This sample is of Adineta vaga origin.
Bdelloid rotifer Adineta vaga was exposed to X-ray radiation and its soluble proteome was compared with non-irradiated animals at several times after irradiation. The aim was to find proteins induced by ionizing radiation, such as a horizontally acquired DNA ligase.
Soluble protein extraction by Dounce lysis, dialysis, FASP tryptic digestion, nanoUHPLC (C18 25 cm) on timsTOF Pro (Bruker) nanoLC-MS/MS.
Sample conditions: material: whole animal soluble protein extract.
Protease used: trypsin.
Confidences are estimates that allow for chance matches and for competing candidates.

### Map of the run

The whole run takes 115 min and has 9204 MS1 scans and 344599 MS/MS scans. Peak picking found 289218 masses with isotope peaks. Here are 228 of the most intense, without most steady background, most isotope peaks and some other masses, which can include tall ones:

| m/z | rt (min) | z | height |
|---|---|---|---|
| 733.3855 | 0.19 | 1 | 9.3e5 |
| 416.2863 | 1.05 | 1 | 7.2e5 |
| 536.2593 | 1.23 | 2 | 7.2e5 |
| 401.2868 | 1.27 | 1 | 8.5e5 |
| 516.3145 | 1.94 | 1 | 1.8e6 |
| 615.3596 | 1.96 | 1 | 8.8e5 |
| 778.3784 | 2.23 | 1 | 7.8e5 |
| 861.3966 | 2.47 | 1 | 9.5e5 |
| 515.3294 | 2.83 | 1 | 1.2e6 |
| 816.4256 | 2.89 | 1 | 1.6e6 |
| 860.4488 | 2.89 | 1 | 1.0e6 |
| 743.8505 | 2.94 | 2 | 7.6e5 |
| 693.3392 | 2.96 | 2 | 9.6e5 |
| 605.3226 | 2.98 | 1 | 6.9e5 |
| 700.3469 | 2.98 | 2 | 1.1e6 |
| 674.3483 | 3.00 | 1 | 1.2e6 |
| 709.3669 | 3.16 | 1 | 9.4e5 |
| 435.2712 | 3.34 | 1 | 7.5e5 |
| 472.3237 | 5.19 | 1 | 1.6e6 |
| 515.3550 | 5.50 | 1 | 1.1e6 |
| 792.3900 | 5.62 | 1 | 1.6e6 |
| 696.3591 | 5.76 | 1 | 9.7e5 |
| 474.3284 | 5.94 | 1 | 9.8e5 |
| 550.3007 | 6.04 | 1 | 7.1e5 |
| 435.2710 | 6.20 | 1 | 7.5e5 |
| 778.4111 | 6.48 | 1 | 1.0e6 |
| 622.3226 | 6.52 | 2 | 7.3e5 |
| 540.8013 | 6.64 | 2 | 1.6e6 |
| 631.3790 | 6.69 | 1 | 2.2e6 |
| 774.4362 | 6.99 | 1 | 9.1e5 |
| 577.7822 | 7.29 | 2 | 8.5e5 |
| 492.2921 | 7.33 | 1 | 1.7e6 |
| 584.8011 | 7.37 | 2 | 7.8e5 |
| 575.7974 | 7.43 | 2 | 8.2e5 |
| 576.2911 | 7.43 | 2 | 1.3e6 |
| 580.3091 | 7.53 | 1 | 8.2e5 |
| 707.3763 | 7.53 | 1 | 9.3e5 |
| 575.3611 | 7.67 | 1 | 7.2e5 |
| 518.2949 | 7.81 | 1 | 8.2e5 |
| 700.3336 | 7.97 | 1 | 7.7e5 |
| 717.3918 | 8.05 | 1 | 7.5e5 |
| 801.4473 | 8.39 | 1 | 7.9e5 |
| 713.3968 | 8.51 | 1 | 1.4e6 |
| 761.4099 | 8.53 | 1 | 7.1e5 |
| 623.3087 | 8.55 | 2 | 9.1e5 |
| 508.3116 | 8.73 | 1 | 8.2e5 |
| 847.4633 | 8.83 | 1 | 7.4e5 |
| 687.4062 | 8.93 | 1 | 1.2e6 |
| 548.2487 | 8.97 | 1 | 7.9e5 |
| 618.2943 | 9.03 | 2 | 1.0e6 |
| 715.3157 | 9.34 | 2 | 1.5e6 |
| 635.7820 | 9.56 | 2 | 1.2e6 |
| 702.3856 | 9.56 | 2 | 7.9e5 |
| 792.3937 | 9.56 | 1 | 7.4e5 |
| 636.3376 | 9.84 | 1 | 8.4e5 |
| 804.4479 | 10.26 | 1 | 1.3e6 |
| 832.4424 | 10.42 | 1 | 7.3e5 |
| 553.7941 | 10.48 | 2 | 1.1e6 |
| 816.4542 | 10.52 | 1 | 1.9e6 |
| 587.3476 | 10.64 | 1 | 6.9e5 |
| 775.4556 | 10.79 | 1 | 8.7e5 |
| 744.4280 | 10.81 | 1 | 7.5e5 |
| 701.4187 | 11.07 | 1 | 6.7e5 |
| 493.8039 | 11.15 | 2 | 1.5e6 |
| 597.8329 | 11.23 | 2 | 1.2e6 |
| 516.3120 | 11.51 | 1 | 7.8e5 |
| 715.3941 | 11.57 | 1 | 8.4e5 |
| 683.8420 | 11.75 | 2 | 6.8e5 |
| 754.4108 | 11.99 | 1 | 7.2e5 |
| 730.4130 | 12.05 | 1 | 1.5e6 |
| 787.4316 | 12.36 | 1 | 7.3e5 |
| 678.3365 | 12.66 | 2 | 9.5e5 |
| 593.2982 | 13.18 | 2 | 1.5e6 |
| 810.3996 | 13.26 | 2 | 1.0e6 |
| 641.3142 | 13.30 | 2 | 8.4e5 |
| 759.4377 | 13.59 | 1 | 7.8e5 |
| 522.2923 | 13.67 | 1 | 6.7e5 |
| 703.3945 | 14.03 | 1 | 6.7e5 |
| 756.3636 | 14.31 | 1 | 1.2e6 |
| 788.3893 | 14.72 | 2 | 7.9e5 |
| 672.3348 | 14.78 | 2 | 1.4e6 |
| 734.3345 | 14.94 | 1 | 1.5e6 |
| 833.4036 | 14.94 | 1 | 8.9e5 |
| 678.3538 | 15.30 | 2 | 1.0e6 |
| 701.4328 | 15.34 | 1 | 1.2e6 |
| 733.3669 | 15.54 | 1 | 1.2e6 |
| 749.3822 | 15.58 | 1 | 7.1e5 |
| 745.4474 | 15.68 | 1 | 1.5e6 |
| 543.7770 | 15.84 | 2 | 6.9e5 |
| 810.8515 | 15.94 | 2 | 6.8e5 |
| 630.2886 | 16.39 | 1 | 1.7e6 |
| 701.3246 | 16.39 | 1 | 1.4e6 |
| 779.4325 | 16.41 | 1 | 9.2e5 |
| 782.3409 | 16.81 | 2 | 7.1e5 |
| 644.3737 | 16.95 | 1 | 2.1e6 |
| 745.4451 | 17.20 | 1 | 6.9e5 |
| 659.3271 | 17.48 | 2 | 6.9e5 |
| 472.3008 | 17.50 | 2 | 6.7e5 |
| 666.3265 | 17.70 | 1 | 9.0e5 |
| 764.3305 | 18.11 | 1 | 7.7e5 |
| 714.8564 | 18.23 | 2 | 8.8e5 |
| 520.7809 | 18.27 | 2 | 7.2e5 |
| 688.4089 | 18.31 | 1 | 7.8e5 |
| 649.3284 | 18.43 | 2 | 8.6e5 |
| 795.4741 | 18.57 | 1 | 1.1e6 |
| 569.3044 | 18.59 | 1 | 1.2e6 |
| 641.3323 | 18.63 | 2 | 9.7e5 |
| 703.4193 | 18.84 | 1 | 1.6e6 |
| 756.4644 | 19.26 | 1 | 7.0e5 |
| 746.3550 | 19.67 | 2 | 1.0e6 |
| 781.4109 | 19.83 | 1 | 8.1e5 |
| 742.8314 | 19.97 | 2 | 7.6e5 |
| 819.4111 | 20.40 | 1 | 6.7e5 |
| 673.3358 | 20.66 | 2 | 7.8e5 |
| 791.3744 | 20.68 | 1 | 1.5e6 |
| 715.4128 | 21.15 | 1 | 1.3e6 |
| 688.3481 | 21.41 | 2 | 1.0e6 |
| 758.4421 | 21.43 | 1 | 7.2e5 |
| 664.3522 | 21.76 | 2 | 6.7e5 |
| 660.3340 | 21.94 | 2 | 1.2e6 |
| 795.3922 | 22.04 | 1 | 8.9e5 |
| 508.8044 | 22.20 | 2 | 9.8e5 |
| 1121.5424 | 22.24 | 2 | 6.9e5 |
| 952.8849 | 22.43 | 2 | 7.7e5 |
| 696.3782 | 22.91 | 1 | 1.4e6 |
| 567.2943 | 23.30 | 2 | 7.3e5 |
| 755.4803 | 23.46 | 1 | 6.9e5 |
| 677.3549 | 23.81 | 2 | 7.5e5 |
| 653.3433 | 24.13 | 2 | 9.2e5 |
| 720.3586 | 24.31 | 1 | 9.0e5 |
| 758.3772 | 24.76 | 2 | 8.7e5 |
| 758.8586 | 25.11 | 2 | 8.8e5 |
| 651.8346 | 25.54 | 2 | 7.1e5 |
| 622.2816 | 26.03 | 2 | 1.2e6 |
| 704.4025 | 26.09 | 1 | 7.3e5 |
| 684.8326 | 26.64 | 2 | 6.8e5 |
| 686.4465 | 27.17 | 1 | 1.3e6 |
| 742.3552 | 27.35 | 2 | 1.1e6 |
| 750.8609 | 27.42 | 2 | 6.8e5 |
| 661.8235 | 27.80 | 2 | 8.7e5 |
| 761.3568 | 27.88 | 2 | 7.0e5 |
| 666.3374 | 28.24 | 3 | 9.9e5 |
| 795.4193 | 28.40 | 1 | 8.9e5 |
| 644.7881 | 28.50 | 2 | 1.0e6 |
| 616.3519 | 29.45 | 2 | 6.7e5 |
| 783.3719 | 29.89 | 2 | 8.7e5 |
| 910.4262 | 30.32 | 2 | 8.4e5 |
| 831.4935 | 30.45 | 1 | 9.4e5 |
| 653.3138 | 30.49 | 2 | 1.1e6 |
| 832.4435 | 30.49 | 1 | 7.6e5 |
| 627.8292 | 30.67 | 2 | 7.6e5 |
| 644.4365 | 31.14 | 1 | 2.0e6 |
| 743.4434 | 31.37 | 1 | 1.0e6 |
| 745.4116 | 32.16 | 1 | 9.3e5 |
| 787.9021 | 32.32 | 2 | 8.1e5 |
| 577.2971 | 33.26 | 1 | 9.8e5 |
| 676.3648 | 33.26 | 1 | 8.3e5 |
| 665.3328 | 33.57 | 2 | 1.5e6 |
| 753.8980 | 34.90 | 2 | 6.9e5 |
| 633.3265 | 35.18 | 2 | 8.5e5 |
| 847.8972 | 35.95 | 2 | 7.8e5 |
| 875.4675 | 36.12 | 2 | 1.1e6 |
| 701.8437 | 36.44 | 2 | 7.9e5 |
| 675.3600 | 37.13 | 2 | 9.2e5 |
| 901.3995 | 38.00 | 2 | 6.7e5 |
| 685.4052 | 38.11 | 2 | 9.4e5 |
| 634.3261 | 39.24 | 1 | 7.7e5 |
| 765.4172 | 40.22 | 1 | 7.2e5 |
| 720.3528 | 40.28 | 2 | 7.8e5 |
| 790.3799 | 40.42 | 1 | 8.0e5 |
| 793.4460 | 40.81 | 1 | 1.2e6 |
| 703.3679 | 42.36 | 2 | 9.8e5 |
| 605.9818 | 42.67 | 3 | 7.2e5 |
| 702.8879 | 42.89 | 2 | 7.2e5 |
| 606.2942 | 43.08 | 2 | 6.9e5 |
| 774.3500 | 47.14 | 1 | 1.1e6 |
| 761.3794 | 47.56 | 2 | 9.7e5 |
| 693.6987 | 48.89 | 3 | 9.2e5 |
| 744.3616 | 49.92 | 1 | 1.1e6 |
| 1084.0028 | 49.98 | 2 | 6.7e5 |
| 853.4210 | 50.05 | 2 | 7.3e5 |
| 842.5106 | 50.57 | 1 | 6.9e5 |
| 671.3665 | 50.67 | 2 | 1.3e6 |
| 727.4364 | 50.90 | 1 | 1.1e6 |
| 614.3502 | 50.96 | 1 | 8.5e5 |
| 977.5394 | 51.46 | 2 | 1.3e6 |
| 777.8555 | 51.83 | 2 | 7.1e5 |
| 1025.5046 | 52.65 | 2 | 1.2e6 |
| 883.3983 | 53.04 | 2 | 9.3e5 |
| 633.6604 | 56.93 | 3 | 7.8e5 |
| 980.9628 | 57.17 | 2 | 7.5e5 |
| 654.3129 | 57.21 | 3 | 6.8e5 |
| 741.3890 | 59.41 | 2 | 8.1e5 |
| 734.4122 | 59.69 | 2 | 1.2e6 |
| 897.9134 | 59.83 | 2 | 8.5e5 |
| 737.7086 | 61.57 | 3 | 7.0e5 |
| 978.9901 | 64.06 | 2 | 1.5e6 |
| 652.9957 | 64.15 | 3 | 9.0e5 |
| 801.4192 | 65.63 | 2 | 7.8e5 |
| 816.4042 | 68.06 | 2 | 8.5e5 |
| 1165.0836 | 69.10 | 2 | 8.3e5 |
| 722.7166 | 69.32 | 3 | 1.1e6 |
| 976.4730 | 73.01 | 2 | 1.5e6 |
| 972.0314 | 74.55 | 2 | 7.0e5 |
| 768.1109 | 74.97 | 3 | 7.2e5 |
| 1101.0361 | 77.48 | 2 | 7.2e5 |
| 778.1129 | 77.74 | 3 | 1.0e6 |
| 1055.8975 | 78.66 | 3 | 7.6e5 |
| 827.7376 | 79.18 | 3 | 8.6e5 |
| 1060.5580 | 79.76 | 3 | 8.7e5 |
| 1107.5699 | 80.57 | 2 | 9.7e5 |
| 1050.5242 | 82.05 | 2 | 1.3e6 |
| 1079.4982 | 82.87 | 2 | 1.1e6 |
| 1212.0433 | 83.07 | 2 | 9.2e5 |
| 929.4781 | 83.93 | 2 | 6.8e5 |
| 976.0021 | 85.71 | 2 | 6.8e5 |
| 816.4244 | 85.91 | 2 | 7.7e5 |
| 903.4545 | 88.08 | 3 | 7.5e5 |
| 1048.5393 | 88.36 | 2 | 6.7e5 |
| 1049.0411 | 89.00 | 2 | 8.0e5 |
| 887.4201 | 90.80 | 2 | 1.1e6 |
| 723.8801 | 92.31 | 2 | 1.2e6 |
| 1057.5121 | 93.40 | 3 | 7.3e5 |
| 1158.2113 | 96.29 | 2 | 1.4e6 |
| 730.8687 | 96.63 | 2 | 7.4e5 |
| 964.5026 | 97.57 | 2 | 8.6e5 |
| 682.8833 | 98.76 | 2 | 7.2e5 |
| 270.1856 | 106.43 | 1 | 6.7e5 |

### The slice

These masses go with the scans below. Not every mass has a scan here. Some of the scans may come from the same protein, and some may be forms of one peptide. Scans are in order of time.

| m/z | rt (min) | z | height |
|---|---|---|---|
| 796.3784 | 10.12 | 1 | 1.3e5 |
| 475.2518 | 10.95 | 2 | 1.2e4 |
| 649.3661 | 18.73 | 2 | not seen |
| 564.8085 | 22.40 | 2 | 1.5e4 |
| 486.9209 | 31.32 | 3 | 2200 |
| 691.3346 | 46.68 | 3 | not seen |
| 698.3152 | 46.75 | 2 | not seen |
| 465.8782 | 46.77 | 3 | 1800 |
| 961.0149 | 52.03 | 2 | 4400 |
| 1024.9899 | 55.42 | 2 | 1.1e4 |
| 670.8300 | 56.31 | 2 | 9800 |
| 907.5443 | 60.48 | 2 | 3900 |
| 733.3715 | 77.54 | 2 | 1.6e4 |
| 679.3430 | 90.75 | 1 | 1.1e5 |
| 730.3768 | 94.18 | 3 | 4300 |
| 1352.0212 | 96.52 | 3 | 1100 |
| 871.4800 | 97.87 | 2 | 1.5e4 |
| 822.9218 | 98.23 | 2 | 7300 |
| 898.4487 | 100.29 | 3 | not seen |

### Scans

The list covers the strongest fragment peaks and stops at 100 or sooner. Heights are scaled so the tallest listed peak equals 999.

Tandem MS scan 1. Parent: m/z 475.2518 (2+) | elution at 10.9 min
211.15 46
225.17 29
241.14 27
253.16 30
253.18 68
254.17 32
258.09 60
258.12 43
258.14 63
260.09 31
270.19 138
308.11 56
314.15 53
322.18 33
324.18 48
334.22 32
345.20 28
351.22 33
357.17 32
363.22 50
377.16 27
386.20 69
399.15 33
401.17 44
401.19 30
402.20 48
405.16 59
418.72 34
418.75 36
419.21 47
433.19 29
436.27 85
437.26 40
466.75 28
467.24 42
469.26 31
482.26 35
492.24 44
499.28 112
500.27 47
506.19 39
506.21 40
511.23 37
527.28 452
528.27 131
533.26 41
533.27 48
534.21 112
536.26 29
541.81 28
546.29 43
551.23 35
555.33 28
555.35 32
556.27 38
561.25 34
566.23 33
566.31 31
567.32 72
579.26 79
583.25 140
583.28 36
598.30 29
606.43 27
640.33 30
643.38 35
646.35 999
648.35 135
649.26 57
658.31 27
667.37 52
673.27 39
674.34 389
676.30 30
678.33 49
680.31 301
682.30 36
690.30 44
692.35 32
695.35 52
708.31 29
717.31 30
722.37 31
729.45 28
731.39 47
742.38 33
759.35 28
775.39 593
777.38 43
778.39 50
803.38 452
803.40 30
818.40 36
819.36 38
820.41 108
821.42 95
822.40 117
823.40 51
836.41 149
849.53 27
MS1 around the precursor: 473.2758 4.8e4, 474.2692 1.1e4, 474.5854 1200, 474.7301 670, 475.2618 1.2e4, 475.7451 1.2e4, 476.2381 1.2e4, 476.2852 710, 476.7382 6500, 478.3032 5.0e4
Proposed peptide: IRPC(cam)FEK (confidence 0.95)
Peak identities: 253.16 -> b2-17 | 258.14 -> y2-18 | 270.19 -> b2 | 402.20 -> b6^2 | 405.16 -> internal PC(cam)F | 418.72 -> y6^2 | 499.28 -> a4 | 527.28 -> b4 | 566.23 -> y4-17 | 583.25 -> y4 | 646.35 -> a5 | 674.34 -> b5 | 680.31 -> y5 | 775.39 -> a6 | 803.38 -> b6 | 818.40 -> y6-18 | 836.41 -> y6

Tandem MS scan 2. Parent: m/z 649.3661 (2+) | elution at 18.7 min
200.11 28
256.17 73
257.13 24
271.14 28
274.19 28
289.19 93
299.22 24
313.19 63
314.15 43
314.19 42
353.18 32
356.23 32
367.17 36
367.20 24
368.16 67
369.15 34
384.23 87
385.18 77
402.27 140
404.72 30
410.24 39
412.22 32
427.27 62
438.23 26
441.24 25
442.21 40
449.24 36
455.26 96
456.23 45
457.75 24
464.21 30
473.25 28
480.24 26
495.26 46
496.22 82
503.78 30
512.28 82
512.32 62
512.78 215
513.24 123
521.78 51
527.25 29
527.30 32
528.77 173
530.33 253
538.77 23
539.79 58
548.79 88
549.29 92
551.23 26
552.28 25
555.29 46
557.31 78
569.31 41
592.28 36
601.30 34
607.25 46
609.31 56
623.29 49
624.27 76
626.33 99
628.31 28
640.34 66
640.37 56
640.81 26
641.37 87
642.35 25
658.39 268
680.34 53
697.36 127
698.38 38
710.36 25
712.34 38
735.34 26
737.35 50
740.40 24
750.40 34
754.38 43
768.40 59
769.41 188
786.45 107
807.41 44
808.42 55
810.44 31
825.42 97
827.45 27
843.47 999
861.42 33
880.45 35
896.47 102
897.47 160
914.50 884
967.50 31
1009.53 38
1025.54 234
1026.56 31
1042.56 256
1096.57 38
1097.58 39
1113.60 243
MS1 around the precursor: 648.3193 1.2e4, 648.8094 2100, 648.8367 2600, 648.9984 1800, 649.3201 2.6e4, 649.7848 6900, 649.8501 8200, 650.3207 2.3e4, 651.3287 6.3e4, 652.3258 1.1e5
Proposed peptide: ALAQAGQQQIAAK (confidence 0.99)
Peak identities: 256.17 -> b3 | 257.13 -> internal QQ | 289.19 -> y3 | 313.19 -> internal LAQ | 314.15 -> internal GQQ | 367.20 -> b4-17 | 384.23 -> b4 | 385.18 -> internal QQQ | 402.27 -> y4 | 427.27 -> a5 | 438.23 -> b5-17 | 442.21 -> internal GQQQ | 449.24 -> y9-17^2 | 455.26 -> b5 | 457.75 -> y9^2 | 495.26 -> b6-17 | 512.28 -> b6 | 521.78 -> y10^2 | 530.33 -> y5 | 548.79 -> y11-17^2 | 549.29 -> y11-17^2 13C | 557.31 -> y11^2 | 640.34 -> b7 | 641.37 -> y6-17 | 658.39 -> y6 | 740.40 -> a8 | 750.40 -> b8-18 | 768.40 -> b8 | 769.41 -> y7-17 | 786.45 -> y7 | 843.47 -> y8 | 896.47 -> b9 | 897.47 -> y9-17 | 914.50 -> y9 | 1009.53 -> b10 | 1025.54 -> y10-17 | 1042.56 -> y10 | 1096.57 -> y11-17 | 1097.58 -> y11-17 13C | 1113.60 -> y11

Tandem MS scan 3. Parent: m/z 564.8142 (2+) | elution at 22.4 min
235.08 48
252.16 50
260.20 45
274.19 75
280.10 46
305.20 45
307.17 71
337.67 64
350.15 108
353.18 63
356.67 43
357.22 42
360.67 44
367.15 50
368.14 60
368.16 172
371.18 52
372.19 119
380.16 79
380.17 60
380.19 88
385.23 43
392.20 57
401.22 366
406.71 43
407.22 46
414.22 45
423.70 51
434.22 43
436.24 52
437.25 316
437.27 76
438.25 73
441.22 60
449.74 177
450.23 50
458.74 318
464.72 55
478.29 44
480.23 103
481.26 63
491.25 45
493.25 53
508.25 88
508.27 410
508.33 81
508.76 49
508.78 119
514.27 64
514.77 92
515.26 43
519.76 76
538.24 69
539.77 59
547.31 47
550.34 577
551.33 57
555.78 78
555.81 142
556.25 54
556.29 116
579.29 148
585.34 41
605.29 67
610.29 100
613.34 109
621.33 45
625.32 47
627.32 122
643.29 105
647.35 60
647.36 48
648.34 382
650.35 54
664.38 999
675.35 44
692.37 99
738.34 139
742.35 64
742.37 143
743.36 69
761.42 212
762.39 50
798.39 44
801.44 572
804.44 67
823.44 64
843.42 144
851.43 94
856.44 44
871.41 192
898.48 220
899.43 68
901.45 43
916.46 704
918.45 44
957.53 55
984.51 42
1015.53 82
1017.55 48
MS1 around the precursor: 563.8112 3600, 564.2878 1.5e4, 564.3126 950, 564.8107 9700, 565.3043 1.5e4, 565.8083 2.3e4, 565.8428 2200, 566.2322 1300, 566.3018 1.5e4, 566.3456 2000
Proposed peptide: LVDHNIYVR (confidence 0.99)
Peak identities: 274.19 -> y2 | 401.22 -> y6^2 | 437.25 -> y3 | 450.23 -> y7-17^2 | 458.74 -> y7^2 | 508.27 -> y8^2 | 550.34 -> y4 | 555.81 -> precursor-18^2 | 579.29 -> b5 | 647.35 -> y5-17 | 664.38 -> y5 | 675.35 -> b6-17 | 692.37 -> b6 | 801.44 -> y6 | 899.43 -> y7-17 | 916.46 -> y7 | 1015.53 -> y8

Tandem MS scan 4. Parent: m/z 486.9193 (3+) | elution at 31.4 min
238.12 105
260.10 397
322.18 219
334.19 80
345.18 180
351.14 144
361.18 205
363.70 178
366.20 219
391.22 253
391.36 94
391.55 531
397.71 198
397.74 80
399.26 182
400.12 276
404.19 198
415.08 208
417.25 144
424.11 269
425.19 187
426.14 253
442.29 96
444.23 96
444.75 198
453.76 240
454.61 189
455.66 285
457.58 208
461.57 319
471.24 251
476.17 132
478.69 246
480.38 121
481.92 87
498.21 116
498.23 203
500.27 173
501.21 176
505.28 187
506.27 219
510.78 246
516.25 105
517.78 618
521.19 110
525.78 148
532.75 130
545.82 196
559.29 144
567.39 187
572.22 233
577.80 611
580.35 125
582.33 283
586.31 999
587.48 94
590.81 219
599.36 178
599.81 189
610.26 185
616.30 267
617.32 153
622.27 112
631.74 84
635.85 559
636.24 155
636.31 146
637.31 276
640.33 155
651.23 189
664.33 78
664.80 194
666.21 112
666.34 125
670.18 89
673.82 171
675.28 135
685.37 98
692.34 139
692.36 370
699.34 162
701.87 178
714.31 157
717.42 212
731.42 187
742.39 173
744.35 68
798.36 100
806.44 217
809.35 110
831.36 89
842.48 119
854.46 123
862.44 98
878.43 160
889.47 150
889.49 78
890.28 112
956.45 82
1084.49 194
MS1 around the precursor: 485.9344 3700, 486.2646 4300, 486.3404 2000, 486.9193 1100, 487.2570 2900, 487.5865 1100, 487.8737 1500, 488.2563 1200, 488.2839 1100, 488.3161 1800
Proposed peptide: GMVHQLRPMFSR (confidence 0.90)
Peak identities: 391.22 -> y3-18 | 425.19 -> b4 | 444.75 -> y7-18^2 | 453.76 -> y7^2 | 517.78 -> y8^2 | 525.78 -> b9^2 | 577.80 -> y9-17^2 | 586.31 -> y9^2 | 635.85 -> y10^2 | 637.31 -> y5 | 666.34 -> b6 | 692.36 -> y11-18^2 | 889.47 -> y7-17

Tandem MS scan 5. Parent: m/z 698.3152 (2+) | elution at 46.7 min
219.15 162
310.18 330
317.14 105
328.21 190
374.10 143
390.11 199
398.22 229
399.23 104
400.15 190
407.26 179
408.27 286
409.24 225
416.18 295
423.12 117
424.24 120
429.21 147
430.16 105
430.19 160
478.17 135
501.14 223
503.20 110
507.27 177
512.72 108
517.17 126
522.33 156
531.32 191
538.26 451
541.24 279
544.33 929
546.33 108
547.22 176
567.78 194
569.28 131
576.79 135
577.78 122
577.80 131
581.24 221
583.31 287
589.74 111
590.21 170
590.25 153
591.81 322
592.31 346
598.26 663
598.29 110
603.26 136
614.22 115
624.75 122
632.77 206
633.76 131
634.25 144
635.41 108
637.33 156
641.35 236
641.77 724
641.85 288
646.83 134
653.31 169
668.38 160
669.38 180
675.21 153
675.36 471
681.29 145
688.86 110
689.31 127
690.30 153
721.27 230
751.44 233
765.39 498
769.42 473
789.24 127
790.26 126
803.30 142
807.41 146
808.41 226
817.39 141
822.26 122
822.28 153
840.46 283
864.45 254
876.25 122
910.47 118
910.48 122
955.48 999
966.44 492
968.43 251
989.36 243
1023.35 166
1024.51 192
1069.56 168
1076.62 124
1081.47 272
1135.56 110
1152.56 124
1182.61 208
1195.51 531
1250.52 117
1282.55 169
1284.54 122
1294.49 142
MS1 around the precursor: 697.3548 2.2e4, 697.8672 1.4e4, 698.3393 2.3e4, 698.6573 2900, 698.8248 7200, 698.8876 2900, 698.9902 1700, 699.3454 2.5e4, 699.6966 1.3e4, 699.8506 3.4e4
Proposed peptide: LSNDC(cam)MMHFLK (confidence 0.99)
Peak identities: 398.22 -> internal HFL | 400.15 -> internal MMH | 407.26 -> y3 | 416.18 -> internal MHF | 423.12 -> internal C(cam)MM | 430.19 -> b4 | 541.24 -> y8^2 | 544.33 -> y4 | 547.22 -> internal MMHF | 589.74 -> y9-17^2 | 590.21 -> b5 | 598.26 -> y9^2 | 632.77 -> y10-18^2 | 641.77 -> y10^2 | 675.36 -> y5 | 689.31 -> precursor-18^2 | 721.27 -> b6 | 966.44 -> y7 | 989.36 -> b8 | 1081.47 -> y8 | 1195.51 -> y9 | 1282.55 -> y10
Another precursor seems to contribute: LVNIDATHIVDGK, 2+, precursor 697.89. Ions: 531.32 -> y5 | 668.38 -> y6 | 769.42 -> y7 | 840.46 -> y8 | 864.45 -> b8 | 955.48 -> y9 | 1076.62 -> b10 | 1182.61 -> y11

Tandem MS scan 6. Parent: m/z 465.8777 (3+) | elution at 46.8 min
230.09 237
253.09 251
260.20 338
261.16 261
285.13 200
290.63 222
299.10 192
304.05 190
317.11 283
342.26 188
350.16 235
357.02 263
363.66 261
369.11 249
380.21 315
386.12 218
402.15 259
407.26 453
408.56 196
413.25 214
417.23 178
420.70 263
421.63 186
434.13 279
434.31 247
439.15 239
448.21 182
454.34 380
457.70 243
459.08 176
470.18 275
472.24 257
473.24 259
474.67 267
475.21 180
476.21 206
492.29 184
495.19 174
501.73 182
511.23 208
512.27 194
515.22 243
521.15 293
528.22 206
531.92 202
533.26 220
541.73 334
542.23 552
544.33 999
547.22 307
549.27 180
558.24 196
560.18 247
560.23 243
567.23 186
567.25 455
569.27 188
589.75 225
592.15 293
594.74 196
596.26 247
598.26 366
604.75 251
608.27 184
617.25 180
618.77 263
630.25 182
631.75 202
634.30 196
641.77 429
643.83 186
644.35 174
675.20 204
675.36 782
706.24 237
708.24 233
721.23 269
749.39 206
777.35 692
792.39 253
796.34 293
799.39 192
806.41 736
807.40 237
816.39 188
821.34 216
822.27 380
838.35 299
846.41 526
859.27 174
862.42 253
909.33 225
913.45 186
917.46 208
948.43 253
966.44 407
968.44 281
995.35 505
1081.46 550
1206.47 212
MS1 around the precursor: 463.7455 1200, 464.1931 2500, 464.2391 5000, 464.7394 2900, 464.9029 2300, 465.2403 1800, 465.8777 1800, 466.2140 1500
Same neutral mass as scan 5, in a different charge state and at about the same time. Shared peaks include that scan's y4, y5, y7, y8, y9^2 and y10^2.
Proposed peptide: LSNDC(cam)MMHFLK (confidence 0.99)
Peak identities: 475.21 -> y7-17^2 | 495.19 -> b8^2 | 544.33 -> y4 | 589.75 -> y9-17^2 | 598.26 -> y9^2 | 641.77 -> y10^2 | 675.36 -> y5 | 806.41 -> y6 | 966.44 -> y7 | 1081.46 -> y8

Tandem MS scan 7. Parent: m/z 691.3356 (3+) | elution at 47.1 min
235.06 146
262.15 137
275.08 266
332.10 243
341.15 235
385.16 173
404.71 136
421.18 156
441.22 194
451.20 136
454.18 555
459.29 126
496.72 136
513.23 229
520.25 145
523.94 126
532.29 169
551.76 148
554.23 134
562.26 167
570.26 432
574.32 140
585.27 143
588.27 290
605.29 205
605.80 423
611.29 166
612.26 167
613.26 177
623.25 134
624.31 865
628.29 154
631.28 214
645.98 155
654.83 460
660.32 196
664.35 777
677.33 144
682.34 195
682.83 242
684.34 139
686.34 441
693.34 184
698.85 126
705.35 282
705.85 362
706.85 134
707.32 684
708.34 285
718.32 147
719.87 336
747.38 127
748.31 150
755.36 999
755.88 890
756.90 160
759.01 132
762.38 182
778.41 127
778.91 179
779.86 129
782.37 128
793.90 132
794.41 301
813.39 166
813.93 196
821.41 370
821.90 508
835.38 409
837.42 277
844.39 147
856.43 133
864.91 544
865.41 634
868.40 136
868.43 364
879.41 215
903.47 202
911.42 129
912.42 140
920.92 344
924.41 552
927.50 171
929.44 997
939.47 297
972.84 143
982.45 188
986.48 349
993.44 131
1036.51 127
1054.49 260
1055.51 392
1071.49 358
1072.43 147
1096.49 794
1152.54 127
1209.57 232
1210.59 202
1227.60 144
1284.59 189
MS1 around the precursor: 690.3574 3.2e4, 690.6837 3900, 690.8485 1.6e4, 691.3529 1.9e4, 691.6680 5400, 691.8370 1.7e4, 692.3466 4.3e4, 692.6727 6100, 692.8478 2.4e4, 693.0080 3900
Proposed peptide: TLESMTTVINFQHEHER (confidence 0.99)
Peak identities: 441.22 -> y3 | 562.26 -> b5 | 570.26 -> y4 | 605.29 -> y9^2 | 654.83 -> y10^2 | 705.35 -> y11^2 | 705.85 -> y11^2 13C | 707.32 -> y5 | 747.38 -> y12-17^2 | 755.88 -> y12^2 | 821.41 -> y13^2 | 835.38 -> y6 | 864.91 -> y14^2 | 865.41 -> y14^2 13C | 920.92 -> y15-17^2 | 929.44 -> y15^2 | 982.45 -> y7 | 1036.51 -> precursor^2 | 1096.49 -> y8 | 1209.57 -> y9

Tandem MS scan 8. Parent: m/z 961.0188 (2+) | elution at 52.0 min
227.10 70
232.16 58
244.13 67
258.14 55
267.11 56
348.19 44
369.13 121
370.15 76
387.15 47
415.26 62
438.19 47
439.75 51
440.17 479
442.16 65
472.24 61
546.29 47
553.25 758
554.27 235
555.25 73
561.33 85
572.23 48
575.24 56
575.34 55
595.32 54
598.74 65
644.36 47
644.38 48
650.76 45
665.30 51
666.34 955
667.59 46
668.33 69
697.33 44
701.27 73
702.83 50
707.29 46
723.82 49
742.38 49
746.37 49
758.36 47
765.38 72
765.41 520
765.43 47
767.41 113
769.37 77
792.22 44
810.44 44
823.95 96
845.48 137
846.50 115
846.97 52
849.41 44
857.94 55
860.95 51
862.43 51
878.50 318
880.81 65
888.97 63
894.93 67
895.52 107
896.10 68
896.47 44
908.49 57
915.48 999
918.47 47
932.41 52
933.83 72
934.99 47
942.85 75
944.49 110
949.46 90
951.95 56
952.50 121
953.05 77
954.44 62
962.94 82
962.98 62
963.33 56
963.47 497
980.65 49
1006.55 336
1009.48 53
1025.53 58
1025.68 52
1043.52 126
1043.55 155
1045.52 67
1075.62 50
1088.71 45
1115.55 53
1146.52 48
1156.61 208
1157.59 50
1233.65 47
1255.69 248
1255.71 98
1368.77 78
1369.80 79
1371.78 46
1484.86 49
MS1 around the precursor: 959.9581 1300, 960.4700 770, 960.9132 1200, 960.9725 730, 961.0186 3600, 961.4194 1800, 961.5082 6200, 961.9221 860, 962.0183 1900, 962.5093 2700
Proposed peptide: AC(cam)HALIVLQPEQTLAEK (confidence 0.99)
Peak identities: 369.13 -> b3 | 439.75 -> b8^2 | 440.17 -> b4 | 472.24 -> internal EQTL | 553.25 -> b5 | 561.33 -> y5 | 666.34 -> b6 | 765.41 -> b7 | 845.48 -> y15^2 | 878.50 -> b8 | 915.48 -> y8 | 952.50 -> precursor-17^2 | 1006.55 -> b9 | 1025.53 -> y9-18 | 1043.55 -> y9 | 1156.61 -> y10 | 1255.69 -> y11 | 1368.77 -> y12

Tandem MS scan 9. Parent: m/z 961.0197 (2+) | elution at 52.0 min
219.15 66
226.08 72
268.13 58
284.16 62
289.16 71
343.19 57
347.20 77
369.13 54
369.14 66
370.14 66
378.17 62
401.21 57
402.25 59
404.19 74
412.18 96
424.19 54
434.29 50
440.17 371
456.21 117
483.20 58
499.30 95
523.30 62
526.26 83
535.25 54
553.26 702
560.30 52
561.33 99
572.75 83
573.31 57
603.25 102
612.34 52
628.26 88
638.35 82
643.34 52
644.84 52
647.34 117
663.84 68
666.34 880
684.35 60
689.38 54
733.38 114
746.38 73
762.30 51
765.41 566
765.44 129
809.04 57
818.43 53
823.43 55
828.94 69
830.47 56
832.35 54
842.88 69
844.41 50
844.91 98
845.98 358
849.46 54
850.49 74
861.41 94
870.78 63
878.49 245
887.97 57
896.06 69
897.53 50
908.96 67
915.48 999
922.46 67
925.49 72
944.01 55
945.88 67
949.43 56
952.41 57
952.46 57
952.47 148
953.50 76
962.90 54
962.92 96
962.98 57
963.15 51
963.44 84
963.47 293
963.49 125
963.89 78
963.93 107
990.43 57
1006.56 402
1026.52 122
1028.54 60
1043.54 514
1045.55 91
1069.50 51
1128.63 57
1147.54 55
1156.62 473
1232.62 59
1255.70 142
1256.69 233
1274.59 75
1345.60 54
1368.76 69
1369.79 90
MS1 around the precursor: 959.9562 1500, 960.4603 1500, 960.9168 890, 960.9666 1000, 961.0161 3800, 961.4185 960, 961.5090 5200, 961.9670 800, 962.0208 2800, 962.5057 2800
Same precursor as scan 8 and at about the same time. The peaks in common include that scan's b8, b9, y5, y8, y9, y10, y11 and y12.
Proposed peptide: AC(cam)HALIVLQPEQTLAEK (confidence 0.99)
Peak identities: 347.20 -> y3 | 369.13 -> b3 | 412.18 -> a4 | 440.17 -> b4 | 456.21 -> internal PEQT | 535.25 -> b5-18 | 553.26 -> b5 | 561.33 -> y5 | 638.35 -> a6 | 666.34 -> b6 | 689.38 -> y6 | 765.41 -> b7 | 818.43 -> y7 | 823.43 -> b15^2 | 878.49 -> b8 | 887.97 -> b16^2 | 915.48 -> y8 | 925.49 -> y16^2 | 1006.56 -> b9 | 1026.52 -> y9-17 | 1043.54 -> y9 | 1156.62 -> y10 | 1232.62 -> b11 | 1255.70 -> y11 | 1368.76 -> y12

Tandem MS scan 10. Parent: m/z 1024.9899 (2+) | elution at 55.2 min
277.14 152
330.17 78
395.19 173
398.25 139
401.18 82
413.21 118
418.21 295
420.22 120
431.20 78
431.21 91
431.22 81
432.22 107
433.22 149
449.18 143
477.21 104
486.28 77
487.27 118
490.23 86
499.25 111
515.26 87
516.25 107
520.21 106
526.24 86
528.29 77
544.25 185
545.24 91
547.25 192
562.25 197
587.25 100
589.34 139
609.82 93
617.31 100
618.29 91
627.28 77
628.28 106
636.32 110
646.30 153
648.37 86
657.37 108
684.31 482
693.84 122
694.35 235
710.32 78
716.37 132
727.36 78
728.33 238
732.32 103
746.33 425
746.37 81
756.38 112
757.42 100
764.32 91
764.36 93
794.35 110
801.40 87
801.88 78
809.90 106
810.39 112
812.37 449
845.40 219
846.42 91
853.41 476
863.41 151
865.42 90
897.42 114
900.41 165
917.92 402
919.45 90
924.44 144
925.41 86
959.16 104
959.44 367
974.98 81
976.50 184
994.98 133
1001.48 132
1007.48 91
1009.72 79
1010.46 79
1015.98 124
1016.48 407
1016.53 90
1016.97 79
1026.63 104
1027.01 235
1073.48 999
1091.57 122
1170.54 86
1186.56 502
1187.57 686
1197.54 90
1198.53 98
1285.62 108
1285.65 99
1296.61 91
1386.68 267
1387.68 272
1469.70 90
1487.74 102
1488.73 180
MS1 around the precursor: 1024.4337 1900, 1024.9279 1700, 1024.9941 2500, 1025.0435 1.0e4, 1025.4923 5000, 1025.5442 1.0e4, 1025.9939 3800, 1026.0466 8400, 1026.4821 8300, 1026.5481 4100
Proposed peptide: TLESMTTVINFQHENER (confidence 0.99)
Peak identities: 330.17 -> internal LES | 401.18 -> y3-17 | 413.21 -> b4-18 | 418.21 -> y3 | 431.22 -> b4 | 544.25 -> b5-18 | 547.25 -> y4 | 562.25 -> b5 | 684.31 -> y5 | 693.84 -> y11^2 | 746.33 -> b7-18 | 764.36 -> b7 | 794.35 -> y6-18 | 809.90 -> y13^2 | 812.37 -> y6 | 845.40 -> b8-18 | 853.41 -> y14^2 | 863.41 -> b8 | 917.92 -> y15^2 | 959.44 -> y7 | 976.50 -> b9 | 1015.98 -> precursor-18^2 | 1016.48 -> precursor-17^2 | 1073.48 -> y8 | 1186.56 -> y9 | 1187.57 -> y9 13C | 1285.62 -> y10 | 1386.68 -> y11 | 1387.68 -> y11 13C | 1469.70 -> y12-18 | 1487.74 -> y12

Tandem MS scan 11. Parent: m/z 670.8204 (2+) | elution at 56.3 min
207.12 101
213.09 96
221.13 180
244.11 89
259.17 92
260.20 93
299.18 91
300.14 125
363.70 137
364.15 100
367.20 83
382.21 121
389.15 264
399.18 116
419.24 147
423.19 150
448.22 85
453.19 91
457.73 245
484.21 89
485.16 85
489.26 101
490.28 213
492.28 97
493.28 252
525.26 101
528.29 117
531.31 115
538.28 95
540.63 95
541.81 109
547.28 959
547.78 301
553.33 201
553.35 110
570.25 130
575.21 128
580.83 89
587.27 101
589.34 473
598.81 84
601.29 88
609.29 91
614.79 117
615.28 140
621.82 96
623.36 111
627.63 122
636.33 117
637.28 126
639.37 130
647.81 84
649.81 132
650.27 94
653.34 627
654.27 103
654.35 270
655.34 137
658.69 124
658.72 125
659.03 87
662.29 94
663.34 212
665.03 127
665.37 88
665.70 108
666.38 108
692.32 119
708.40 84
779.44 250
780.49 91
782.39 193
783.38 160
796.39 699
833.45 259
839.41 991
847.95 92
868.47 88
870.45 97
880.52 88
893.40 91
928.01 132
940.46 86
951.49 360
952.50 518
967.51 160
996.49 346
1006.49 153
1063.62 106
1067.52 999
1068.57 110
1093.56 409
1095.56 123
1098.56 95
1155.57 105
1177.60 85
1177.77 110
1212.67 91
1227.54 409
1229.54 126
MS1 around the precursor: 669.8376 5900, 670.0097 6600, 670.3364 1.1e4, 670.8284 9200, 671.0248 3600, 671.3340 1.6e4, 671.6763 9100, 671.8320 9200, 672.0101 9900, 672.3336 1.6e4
Proposed peptide: IC(cam)DLGEYAFPR (confidence 0.99)
Peak identities: 364.15 -> internal EYA | 389.15 -> b3 | 419.24 -> y3 | 490.28 -> y4 | 525.26 -> y9-18^2 | 653.34 -> y5 | 782.39 -> y6 | 839.41 -> y7 | 952.50 -> y8 | 1067.52 -> y9 | 1227.54 -> y10

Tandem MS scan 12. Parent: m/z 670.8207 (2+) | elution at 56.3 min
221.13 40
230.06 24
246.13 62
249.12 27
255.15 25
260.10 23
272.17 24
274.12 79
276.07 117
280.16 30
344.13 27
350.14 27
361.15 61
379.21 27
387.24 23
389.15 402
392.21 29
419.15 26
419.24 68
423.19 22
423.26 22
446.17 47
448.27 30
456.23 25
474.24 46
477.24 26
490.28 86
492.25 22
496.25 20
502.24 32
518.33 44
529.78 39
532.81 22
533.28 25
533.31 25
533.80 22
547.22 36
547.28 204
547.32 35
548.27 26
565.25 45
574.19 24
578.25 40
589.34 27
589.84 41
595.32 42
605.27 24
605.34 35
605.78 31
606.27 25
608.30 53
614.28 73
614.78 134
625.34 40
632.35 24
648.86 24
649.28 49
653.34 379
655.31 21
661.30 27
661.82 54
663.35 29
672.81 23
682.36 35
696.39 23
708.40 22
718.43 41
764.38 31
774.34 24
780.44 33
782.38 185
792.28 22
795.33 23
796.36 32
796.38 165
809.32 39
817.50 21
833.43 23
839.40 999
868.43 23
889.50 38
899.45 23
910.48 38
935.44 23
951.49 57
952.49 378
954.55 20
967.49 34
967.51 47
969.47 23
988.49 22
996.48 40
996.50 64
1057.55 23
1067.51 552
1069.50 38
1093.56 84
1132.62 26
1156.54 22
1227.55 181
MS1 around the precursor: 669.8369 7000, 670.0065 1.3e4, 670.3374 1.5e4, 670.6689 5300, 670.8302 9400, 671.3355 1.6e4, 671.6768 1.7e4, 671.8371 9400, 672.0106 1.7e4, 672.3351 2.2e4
Same precursor as scan 11 and at about the same time. Recurring here: scan 11's y3, y4, y5, y6, y7, y8, y9 and y10.
Proposed peptide: IC(cam)DLGEYAFPR (confidence 0.99)
Peak identities: 246.13 -> a2 | 255.15 -> y2-17 | 272.17 -> y2 | 274.12 -> b2 | 276.07 -> internal C(cam)D | 350.14 -> internal GEY | 361.15 -> a3 | 389.15 -> b3 | 419.24 -> y3 | 446.17 -> internal C(cam)DLG | 474.24 -> a4 | 490.28 -> y4 | 502.24 -> b4 | 605.27 -> y10-18^2 | 614.28 -> y10^2 | 653.34 -> y5 | 661.82 -> precursor-18^2 | 764.38 -> y6-18 | 782.38 -> y6 | 839.40 -> y7 | 952.49 -> y8 | 1067.51 -> y9 | 1227.55 -> y10

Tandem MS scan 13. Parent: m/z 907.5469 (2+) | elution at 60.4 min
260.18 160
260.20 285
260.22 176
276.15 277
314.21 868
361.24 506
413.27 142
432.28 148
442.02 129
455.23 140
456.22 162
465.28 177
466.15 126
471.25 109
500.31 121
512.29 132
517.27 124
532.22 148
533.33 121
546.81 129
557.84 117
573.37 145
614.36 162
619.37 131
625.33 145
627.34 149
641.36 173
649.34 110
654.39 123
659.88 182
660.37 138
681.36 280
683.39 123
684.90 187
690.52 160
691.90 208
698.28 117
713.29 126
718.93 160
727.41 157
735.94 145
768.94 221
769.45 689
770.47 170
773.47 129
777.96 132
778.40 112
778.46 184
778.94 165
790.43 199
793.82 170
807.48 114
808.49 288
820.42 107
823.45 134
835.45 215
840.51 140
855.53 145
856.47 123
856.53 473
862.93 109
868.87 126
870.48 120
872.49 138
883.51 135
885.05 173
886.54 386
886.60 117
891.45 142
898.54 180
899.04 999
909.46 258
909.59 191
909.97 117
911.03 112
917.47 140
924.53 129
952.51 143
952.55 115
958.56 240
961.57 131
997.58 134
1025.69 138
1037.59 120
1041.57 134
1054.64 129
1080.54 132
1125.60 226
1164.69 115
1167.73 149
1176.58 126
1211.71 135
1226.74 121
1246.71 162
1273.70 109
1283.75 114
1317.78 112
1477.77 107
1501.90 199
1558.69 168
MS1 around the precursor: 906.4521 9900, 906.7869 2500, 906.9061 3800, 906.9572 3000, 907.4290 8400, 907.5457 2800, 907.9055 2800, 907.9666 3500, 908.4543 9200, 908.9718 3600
Proposed peptide: SLLVSSLRPTLNTATLK (confidence 0.99)
Peak identities: 260.20 -> y2 | 314.21 -> b3 | 361.24 -> y3 | 413.27 -> b4 | 432.28 -> y4 | 500.31 -> b5 | 533.33 -> y5 | 557.84 -> y10^2 | 683.39 -> b13-17^2 | 691.90 -> b13^2 | 727.41 -> b14^2 | 768.94 -> b15-18^2 | 769.45 -> b15-17^2 | 777.96 -> b15^2 | 778.46 -> b15^2 13C | 807.48 -> y15^2 | 856.53 -> b8 | 898.54 -> precursor-18^2 | 899.04 -> precursor-17^2 | 958.56 -> y9 | 1037.59 -> b10-17 | 1054.64 -> b10

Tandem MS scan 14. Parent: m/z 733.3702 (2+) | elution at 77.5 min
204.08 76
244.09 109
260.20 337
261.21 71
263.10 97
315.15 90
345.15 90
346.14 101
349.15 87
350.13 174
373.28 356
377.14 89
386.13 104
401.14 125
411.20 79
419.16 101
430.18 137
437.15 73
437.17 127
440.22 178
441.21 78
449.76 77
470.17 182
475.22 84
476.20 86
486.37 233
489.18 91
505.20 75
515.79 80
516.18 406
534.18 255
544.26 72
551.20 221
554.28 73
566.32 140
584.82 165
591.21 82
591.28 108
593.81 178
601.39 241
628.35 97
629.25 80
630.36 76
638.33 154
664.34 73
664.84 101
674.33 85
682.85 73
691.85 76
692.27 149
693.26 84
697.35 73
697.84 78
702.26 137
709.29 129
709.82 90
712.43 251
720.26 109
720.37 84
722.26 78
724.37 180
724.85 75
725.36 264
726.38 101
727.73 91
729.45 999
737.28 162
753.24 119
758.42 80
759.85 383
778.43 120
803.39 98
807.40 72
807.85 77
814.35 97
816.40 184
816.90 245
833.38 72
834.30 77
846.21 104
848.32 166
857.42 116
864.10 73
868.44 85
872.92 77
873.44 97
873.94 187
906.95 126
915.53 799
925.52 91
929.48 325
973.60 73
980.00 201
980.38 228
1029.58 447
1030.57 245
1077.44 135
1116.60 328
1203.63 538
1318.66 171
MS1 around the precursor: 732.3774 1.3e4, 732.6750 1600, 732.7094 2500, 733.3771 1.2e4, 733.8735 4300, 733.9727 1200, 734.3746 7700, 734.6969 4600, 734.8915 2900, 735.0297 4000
Proposed peptide: FDSSNWQDLILK (confidence 0.99)
Peak identities: 244.09 -> internal QD | 260.20 -> y2 | 263.10 -> b2 | 315.15 -> internal WQ | 350.13 -> b3 | 373.28 -> y3 | 419.16 -> b4-18 | 437.17 -> b4 | 449.76 -> y7-17^2 | 486.37 -> y4 | 534.18 -> b5-17 | 551.20 -> b5 | 593.81 -> y10-17^2 | 601.39 -> y5 | 709.29 -> a6 | 712.43 -> y6-17 | 720.26 -> b6-17 | 724.37 -> precursor-18^2 | 724.85 -> precursor-17^2 | 729.45 -> y6 | 737.28 -> b6 | 848.32 -> b7-17 | 915.53 -> y7 | 980.38 -> b8 | 1029.58 -> y8 | 1116.60 -> y9 | 1203.63 -> y10 | 1318.66 -> y11

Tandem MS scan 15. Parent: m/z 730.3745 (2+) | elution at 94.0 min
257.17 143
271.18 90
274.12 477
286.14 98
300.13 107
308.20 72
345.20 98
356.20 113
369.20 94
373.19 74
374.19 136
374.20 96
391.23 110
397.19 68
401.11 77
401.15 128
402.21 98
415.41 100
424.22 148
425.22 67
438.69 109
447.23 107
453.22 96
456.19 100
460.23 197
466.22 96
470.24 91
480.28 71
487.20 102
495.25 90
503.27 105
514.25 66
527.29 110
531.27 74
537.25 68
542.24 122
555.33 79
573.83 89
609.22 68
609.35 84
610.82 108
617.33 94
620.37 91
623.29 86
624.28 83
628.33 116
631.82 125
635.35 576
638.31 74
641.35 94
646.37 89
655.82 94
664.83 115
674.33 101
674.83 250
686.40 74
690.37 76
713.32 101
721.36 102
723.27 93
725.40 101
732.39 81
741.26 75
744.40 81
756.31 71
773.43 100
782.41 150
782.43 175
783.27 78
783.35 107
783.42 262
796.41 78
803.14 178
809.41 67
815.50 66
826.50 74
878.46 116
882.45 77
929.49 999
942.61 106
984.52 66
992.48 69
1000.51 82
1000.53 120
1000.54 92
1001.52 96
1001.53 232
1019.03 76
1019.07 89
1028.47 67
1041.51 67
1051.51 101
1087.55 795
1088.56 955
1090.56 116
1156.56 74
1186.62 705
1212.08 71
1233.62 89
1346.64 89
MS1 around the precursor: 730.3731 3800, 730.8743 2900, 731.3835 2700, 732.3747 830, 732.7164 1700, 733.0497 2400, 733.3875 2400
Proposed peptide: IC(cam)VSAFFAEFIR (confidence 0.99)
Peak identities: 271.18 -> y2-17 | 274.12 -> b2 | 345.20 -> a3 | 373.19 -> b3 | 460.23 -> b4 | 503.27 -> a5 | 531.27 -> b5 | 617.33 -> y5-18 | 635.35 -> y5 | 664.83 -> y11-18^2 | 721.36 -> precursor-18^2 | 782.43 -> y6 | 929.49 -> y7 | 1000.53 -> y8 | 1087.55 -> y9 | 1088.56 -> y9 13C | 1186.62 -> y10 | 1346.64 -> y11

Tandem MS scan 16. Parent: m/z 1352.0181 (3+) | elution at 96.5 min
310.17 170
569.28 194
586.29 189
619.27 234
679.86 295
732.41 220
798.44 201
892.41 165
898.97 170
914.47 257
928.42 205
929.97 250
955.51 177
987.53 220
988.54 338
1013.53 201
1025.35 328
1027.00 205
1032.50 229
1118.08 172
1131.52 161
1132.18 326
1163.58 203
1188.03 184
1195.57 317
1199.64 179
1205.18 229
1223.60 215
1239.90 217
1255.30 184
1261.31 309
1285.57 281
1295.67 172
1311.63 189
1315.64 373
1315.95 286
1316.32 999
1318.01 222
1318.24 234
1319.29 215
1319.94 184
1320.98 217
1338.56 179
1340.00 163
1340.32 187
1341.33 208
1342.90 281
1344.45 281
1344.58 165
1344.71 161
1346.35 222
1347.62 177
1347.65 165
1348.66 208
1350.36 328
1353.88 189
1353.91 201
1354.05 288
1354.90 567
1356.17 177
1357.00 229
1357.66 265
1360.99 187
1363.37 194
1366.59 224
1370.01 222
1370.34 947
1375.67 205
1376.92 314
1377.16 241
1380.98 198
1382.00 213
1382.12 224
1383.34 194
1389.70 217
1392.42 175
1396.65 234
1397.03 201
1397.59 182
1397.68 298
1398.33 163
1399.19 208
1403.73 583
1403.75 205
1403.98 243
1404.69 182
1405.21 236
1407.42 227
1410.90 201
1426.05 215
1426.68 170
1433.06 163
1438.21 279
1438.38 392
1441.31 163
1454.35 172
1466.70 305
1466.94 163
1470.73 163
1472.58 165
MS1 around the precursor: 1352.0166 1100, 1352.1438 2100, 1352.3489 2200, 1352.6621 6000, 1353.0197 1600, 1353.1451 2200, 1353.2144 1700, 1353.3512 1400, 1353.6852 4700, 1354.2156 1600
Proposed peptide: YEPDLVC(cam)TAISPHMPAGQLPQFFVLQTVGSLAEANPR (confidence 0.60)
Peak identities: 569.28 -> y5-17 | 586.29 -> y5 | 914.47 -> y9 | 987.53 -> y18^2 | 1013.53 -> y10 | 1032.50 -> b19-17^2 | 1346.35 -> precursor-17^3 | 1397.68 -> b25-18^2 | 1438.21 -> y27-17^2 | 1470.73 -> b26^2

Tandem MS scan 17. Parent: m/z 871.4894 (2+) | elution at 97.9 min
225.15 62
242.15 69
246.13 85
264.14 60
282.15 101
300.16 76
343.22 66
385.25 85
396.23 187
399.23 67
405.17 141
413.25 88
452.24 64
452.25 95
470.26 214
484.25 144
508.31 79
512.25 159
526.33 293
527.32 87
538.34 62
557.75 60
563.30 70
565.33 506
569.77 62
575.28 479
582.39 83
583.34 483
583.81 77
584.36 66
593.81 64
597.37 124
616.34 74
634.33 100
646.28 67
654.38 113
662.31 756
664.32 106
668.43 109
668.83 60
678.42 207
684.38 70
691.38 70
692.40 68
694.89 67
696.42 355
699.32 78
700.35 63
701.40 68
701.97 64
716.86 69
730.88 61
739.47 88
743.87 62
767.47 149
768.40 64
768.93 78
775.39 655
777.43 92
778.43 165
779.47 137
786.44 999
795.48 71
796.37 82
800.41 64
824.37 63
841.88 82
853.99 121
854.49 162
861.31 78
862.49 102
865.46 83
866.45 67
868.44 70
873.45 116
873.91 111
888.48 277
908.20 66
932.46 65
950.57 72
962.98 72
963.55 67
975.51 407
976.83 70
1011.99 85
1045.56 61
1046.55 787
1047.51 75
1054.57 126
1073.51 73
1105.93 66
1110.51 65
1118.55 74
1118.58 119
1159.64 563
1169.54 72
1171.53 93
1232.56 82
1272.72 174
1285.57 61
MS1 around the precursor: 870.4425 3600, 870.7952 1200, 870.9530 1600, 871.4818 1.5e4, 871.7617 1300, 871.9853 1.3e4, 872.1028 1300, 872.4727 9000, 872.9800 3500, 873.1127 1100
Proposed peptide: GLPTTILASLISGLDDR (confidence 0.99)
Peak identities: 405.17 -> y3 | 452.25 -> b5-18 | 470.26 -> b5 | 526.33 -> internal PTTIL | 565.33 -> b6-18 | 575.28 -> y5 | 583.34 -> b6 | 662.31 -> y6 | 668.43 -> a7 | 678.42 -> b7-18 | 696.42 -> b7 | 739.47 -> a8 | 767.47 -> b8 | 775.39 -> y7 | 777.43 -> y15-18^2 | 786.44 -> y15^2 | 854.49 -> b9 | 862.49 -> precursor-18^2 | 888.48 -> y8 | 975.51 -> y9 | 1046.55 -> y10 | 1159.64 -> y11 | 1272.72 -> y12

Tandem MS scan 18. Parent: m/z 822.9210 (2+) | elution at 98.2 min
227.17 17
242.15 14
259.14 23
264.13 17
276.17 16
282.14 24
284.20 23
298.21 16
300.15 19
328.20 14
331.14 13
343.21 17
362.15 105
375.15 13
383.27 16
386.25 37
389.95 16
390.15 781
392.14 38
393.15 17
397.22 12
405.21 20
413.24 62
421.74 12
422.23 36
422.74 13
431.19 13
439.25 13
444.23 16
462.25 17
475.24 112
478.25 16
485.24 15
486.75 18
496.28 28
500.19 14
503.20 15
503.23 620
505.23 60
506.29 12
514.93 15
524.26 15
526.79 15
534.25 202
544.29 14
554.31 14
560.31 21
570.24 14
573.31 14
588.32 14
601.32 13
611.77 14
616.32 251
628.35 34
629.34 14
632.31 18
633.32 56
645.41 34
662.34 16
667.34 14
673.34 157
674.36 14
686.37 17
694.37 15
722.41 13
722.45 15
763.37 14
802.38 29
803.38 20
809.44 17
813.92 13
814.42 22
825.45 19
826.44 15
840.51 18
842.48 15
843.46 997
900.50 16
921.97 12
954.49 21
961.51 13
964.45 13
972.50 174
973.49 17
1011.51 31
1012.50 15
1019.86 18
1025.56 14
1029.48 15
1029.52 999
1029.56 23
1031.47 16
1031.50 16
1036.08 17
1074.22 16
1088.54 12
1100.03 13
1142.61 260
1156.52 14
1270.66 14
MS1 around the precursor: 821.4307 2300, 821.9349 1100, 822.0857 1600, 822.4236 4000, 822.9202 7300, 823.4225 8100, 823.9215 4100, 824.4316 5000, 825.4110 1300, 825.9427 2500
Proposed peptide: C(pyrocam)FVLLGEPLVEETR (confidence 0.70)
Peak identities: 227.17 -> internal LL | 259.14 -> y2-17 | 276.17 -> y2 | 282.14 -> internal LGE-18 | 284.20 -> internal LLG | 300.15 -> internal LGE | 362.15 -> a3 | 383.27 -> internal VLLG | 390.15 -> b3 | 405.21 -> y3 | 413.24 -> internal LLGE | 422.23 -> y7^2 | 475.24 -> a4 | 486.75 -> y8^2 | 503.23 -> b4 | 534.25 -> y4 | 588.32 -> a5 | 616.32 -> b5 | 628.35 -> y11^2 | 633.32 -> y5 | 673.34 -> b6 | 802.38 -> b7 | 813.92 -> precursor-18^2 | 814.42 -> precursor-17^2 | 825.45 -> y7-18 | 826.44 -> y7-17 | 843.46 -> y7 | 954.49 -> y8-18 | 972.50 -> y8 | 1011.51 -> y9-18 | 1029.52 -> y9 | 1142.61 -> y10

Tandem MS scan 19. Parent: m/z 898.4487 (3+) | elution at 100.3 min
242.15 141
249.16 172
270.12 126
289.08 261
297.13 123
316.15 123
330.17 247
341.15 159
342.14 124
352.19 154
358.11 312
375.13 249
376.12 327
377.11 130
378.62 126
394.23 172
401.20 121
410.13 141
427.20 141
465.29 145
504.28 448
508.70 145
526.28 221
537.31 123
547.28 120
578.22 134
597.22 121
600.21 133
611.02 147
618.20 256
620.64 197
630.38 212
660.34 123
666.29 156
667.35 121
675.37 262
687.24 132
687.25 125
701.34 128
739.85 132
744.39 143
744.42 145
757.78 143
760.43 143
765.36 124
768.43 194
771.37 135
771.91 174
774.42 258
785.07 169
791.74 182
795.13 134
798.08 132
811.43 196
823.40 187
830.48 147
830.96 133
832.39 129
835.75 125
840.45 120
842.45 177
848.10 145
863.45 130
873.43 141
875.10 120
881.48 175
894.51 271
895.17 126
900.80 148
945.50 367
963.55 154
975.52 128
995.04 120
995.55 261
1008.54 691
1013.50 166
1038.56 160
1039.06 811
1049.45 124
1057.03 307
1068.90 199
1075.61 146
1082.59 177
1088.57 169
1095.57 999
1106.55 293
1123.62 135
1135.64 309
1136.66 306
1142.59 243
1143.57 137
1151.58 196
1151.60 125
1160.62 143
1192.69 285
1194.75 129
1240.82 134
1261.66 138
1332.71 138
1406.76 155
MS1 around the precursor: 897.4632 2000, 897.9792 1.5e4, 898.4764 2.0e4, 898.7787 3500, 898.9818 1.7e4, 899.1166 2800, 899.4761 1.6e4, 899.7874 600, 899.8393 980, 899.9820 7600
Proposed peptide: (ac)-MDSQNSVETLTIALIDTLSDKNDK (confidence 0.90)
Peak identities: 289.08 -> b2 | 358.11 -> b3-18 | 376.12 -> b3 | 504.28 -> y4 | 600.21 -> b5-18 | 687.24 -> b6-18 | 830.48 -> y15^2 | 945.50 -> y17^2 | 995.04 -> y18^2 | 995.55 -> y18^2 13C | 1038.56 -> y19^2 | 1095.57 -> y20^2 | 1261.66 -> y11 | 1332.71 -> y12

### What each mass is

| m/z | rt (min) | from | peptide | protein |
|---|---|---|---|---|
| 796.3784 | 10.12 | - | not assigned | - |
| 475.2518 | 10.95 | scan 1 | IRPC(cam)FEK | G-patch domain-containing protein (A0A813XPT9) |
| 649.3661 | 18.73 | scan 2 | ALAQAGQQQIAAK | a variant or close relative of G-patch domain-containing protein (A0A813XPT9) |
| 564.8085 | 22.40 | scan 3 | LVDHNIYVR | G-patch domain-containing protein (A0A813XPT9) |
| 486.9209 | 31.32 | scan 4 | GMVHQLRPMFSR | G-patch domain-containing protein (A0A813XPT9) |
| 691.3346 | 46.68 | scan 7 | TLESMTTVINFQHEHER | G-patch domain-containing protein (A0A813XPT9) |
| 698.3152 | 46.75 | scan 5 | LSNDC(cam)MMHFLK | G-patch domain-containing protein (A0A813XPT9) |
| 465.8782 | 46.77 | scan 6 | LSNDC(cam)MMHFLK | G-patch domain-containing protein (A0A813XPT9) |
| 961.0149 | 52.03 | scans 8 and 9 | AC(cam)HALIVLQPEQTLAEK | G-patch domain-containing protein (A0A813XPT9) |
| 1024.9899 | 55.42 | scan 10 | TLESMTTVINFQHENER | a variant or close relative of G-patch domain-containing protein (A0A813XPT9) |
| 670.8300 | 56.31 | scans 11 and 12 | IC(cam)DLGEYAFPR | G-patch domain-containing protein (A0A813XPT9) |
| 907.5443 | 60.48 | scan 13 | SLLVSSLRPTLNTATLK | G-patch domain-containing protein (A0A813XPT9) |
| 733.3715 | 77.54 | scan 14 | FDSSNWQDLILK | G-patch domain-containing protein (A0A813XPT9) |
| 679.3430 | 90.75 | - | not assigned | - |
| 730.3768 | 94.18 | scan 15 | IC(cam)VSAFFAEFIR | G-patch domain-containing protein (A0A813XPT9) |
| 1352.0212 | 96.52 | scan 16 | YEPDLVC(cam)TAISPHMPAGQLPQFFVLQTVGSLAEANPR (uncertain) | G-patch domain-containing protein (A0A813XPT9), if the peptide is right |
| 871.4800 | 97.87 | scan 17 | GLPTTILASLISGLDDR | G-patch domain-containing protein (A0A813XPT9) |
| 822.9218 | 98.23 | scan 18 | C(pyrocam)FVLLGEPLVEETR (uncertain) | G-patch domain-containing protein (A0A813XPT9), if the peptide is right |
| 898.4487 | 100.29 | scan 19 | (ac)-MDSQNSVETLTIALIDTLSDKNDK | G-patch domain-containing protein (A0A813XPT9) |

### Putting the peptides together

- Scans 1, 2, 3, 4, 5, 6, 7, 8, 9, 10, 11, 12, 13, 14, 15, 17 and 19: 14 peptides of G-patch domain-containing protein (XAT740_LOCUS6503, A0A813XPT9, Adineta ricciae) or of its close relatives. Scans 16 and 18 may belong here too.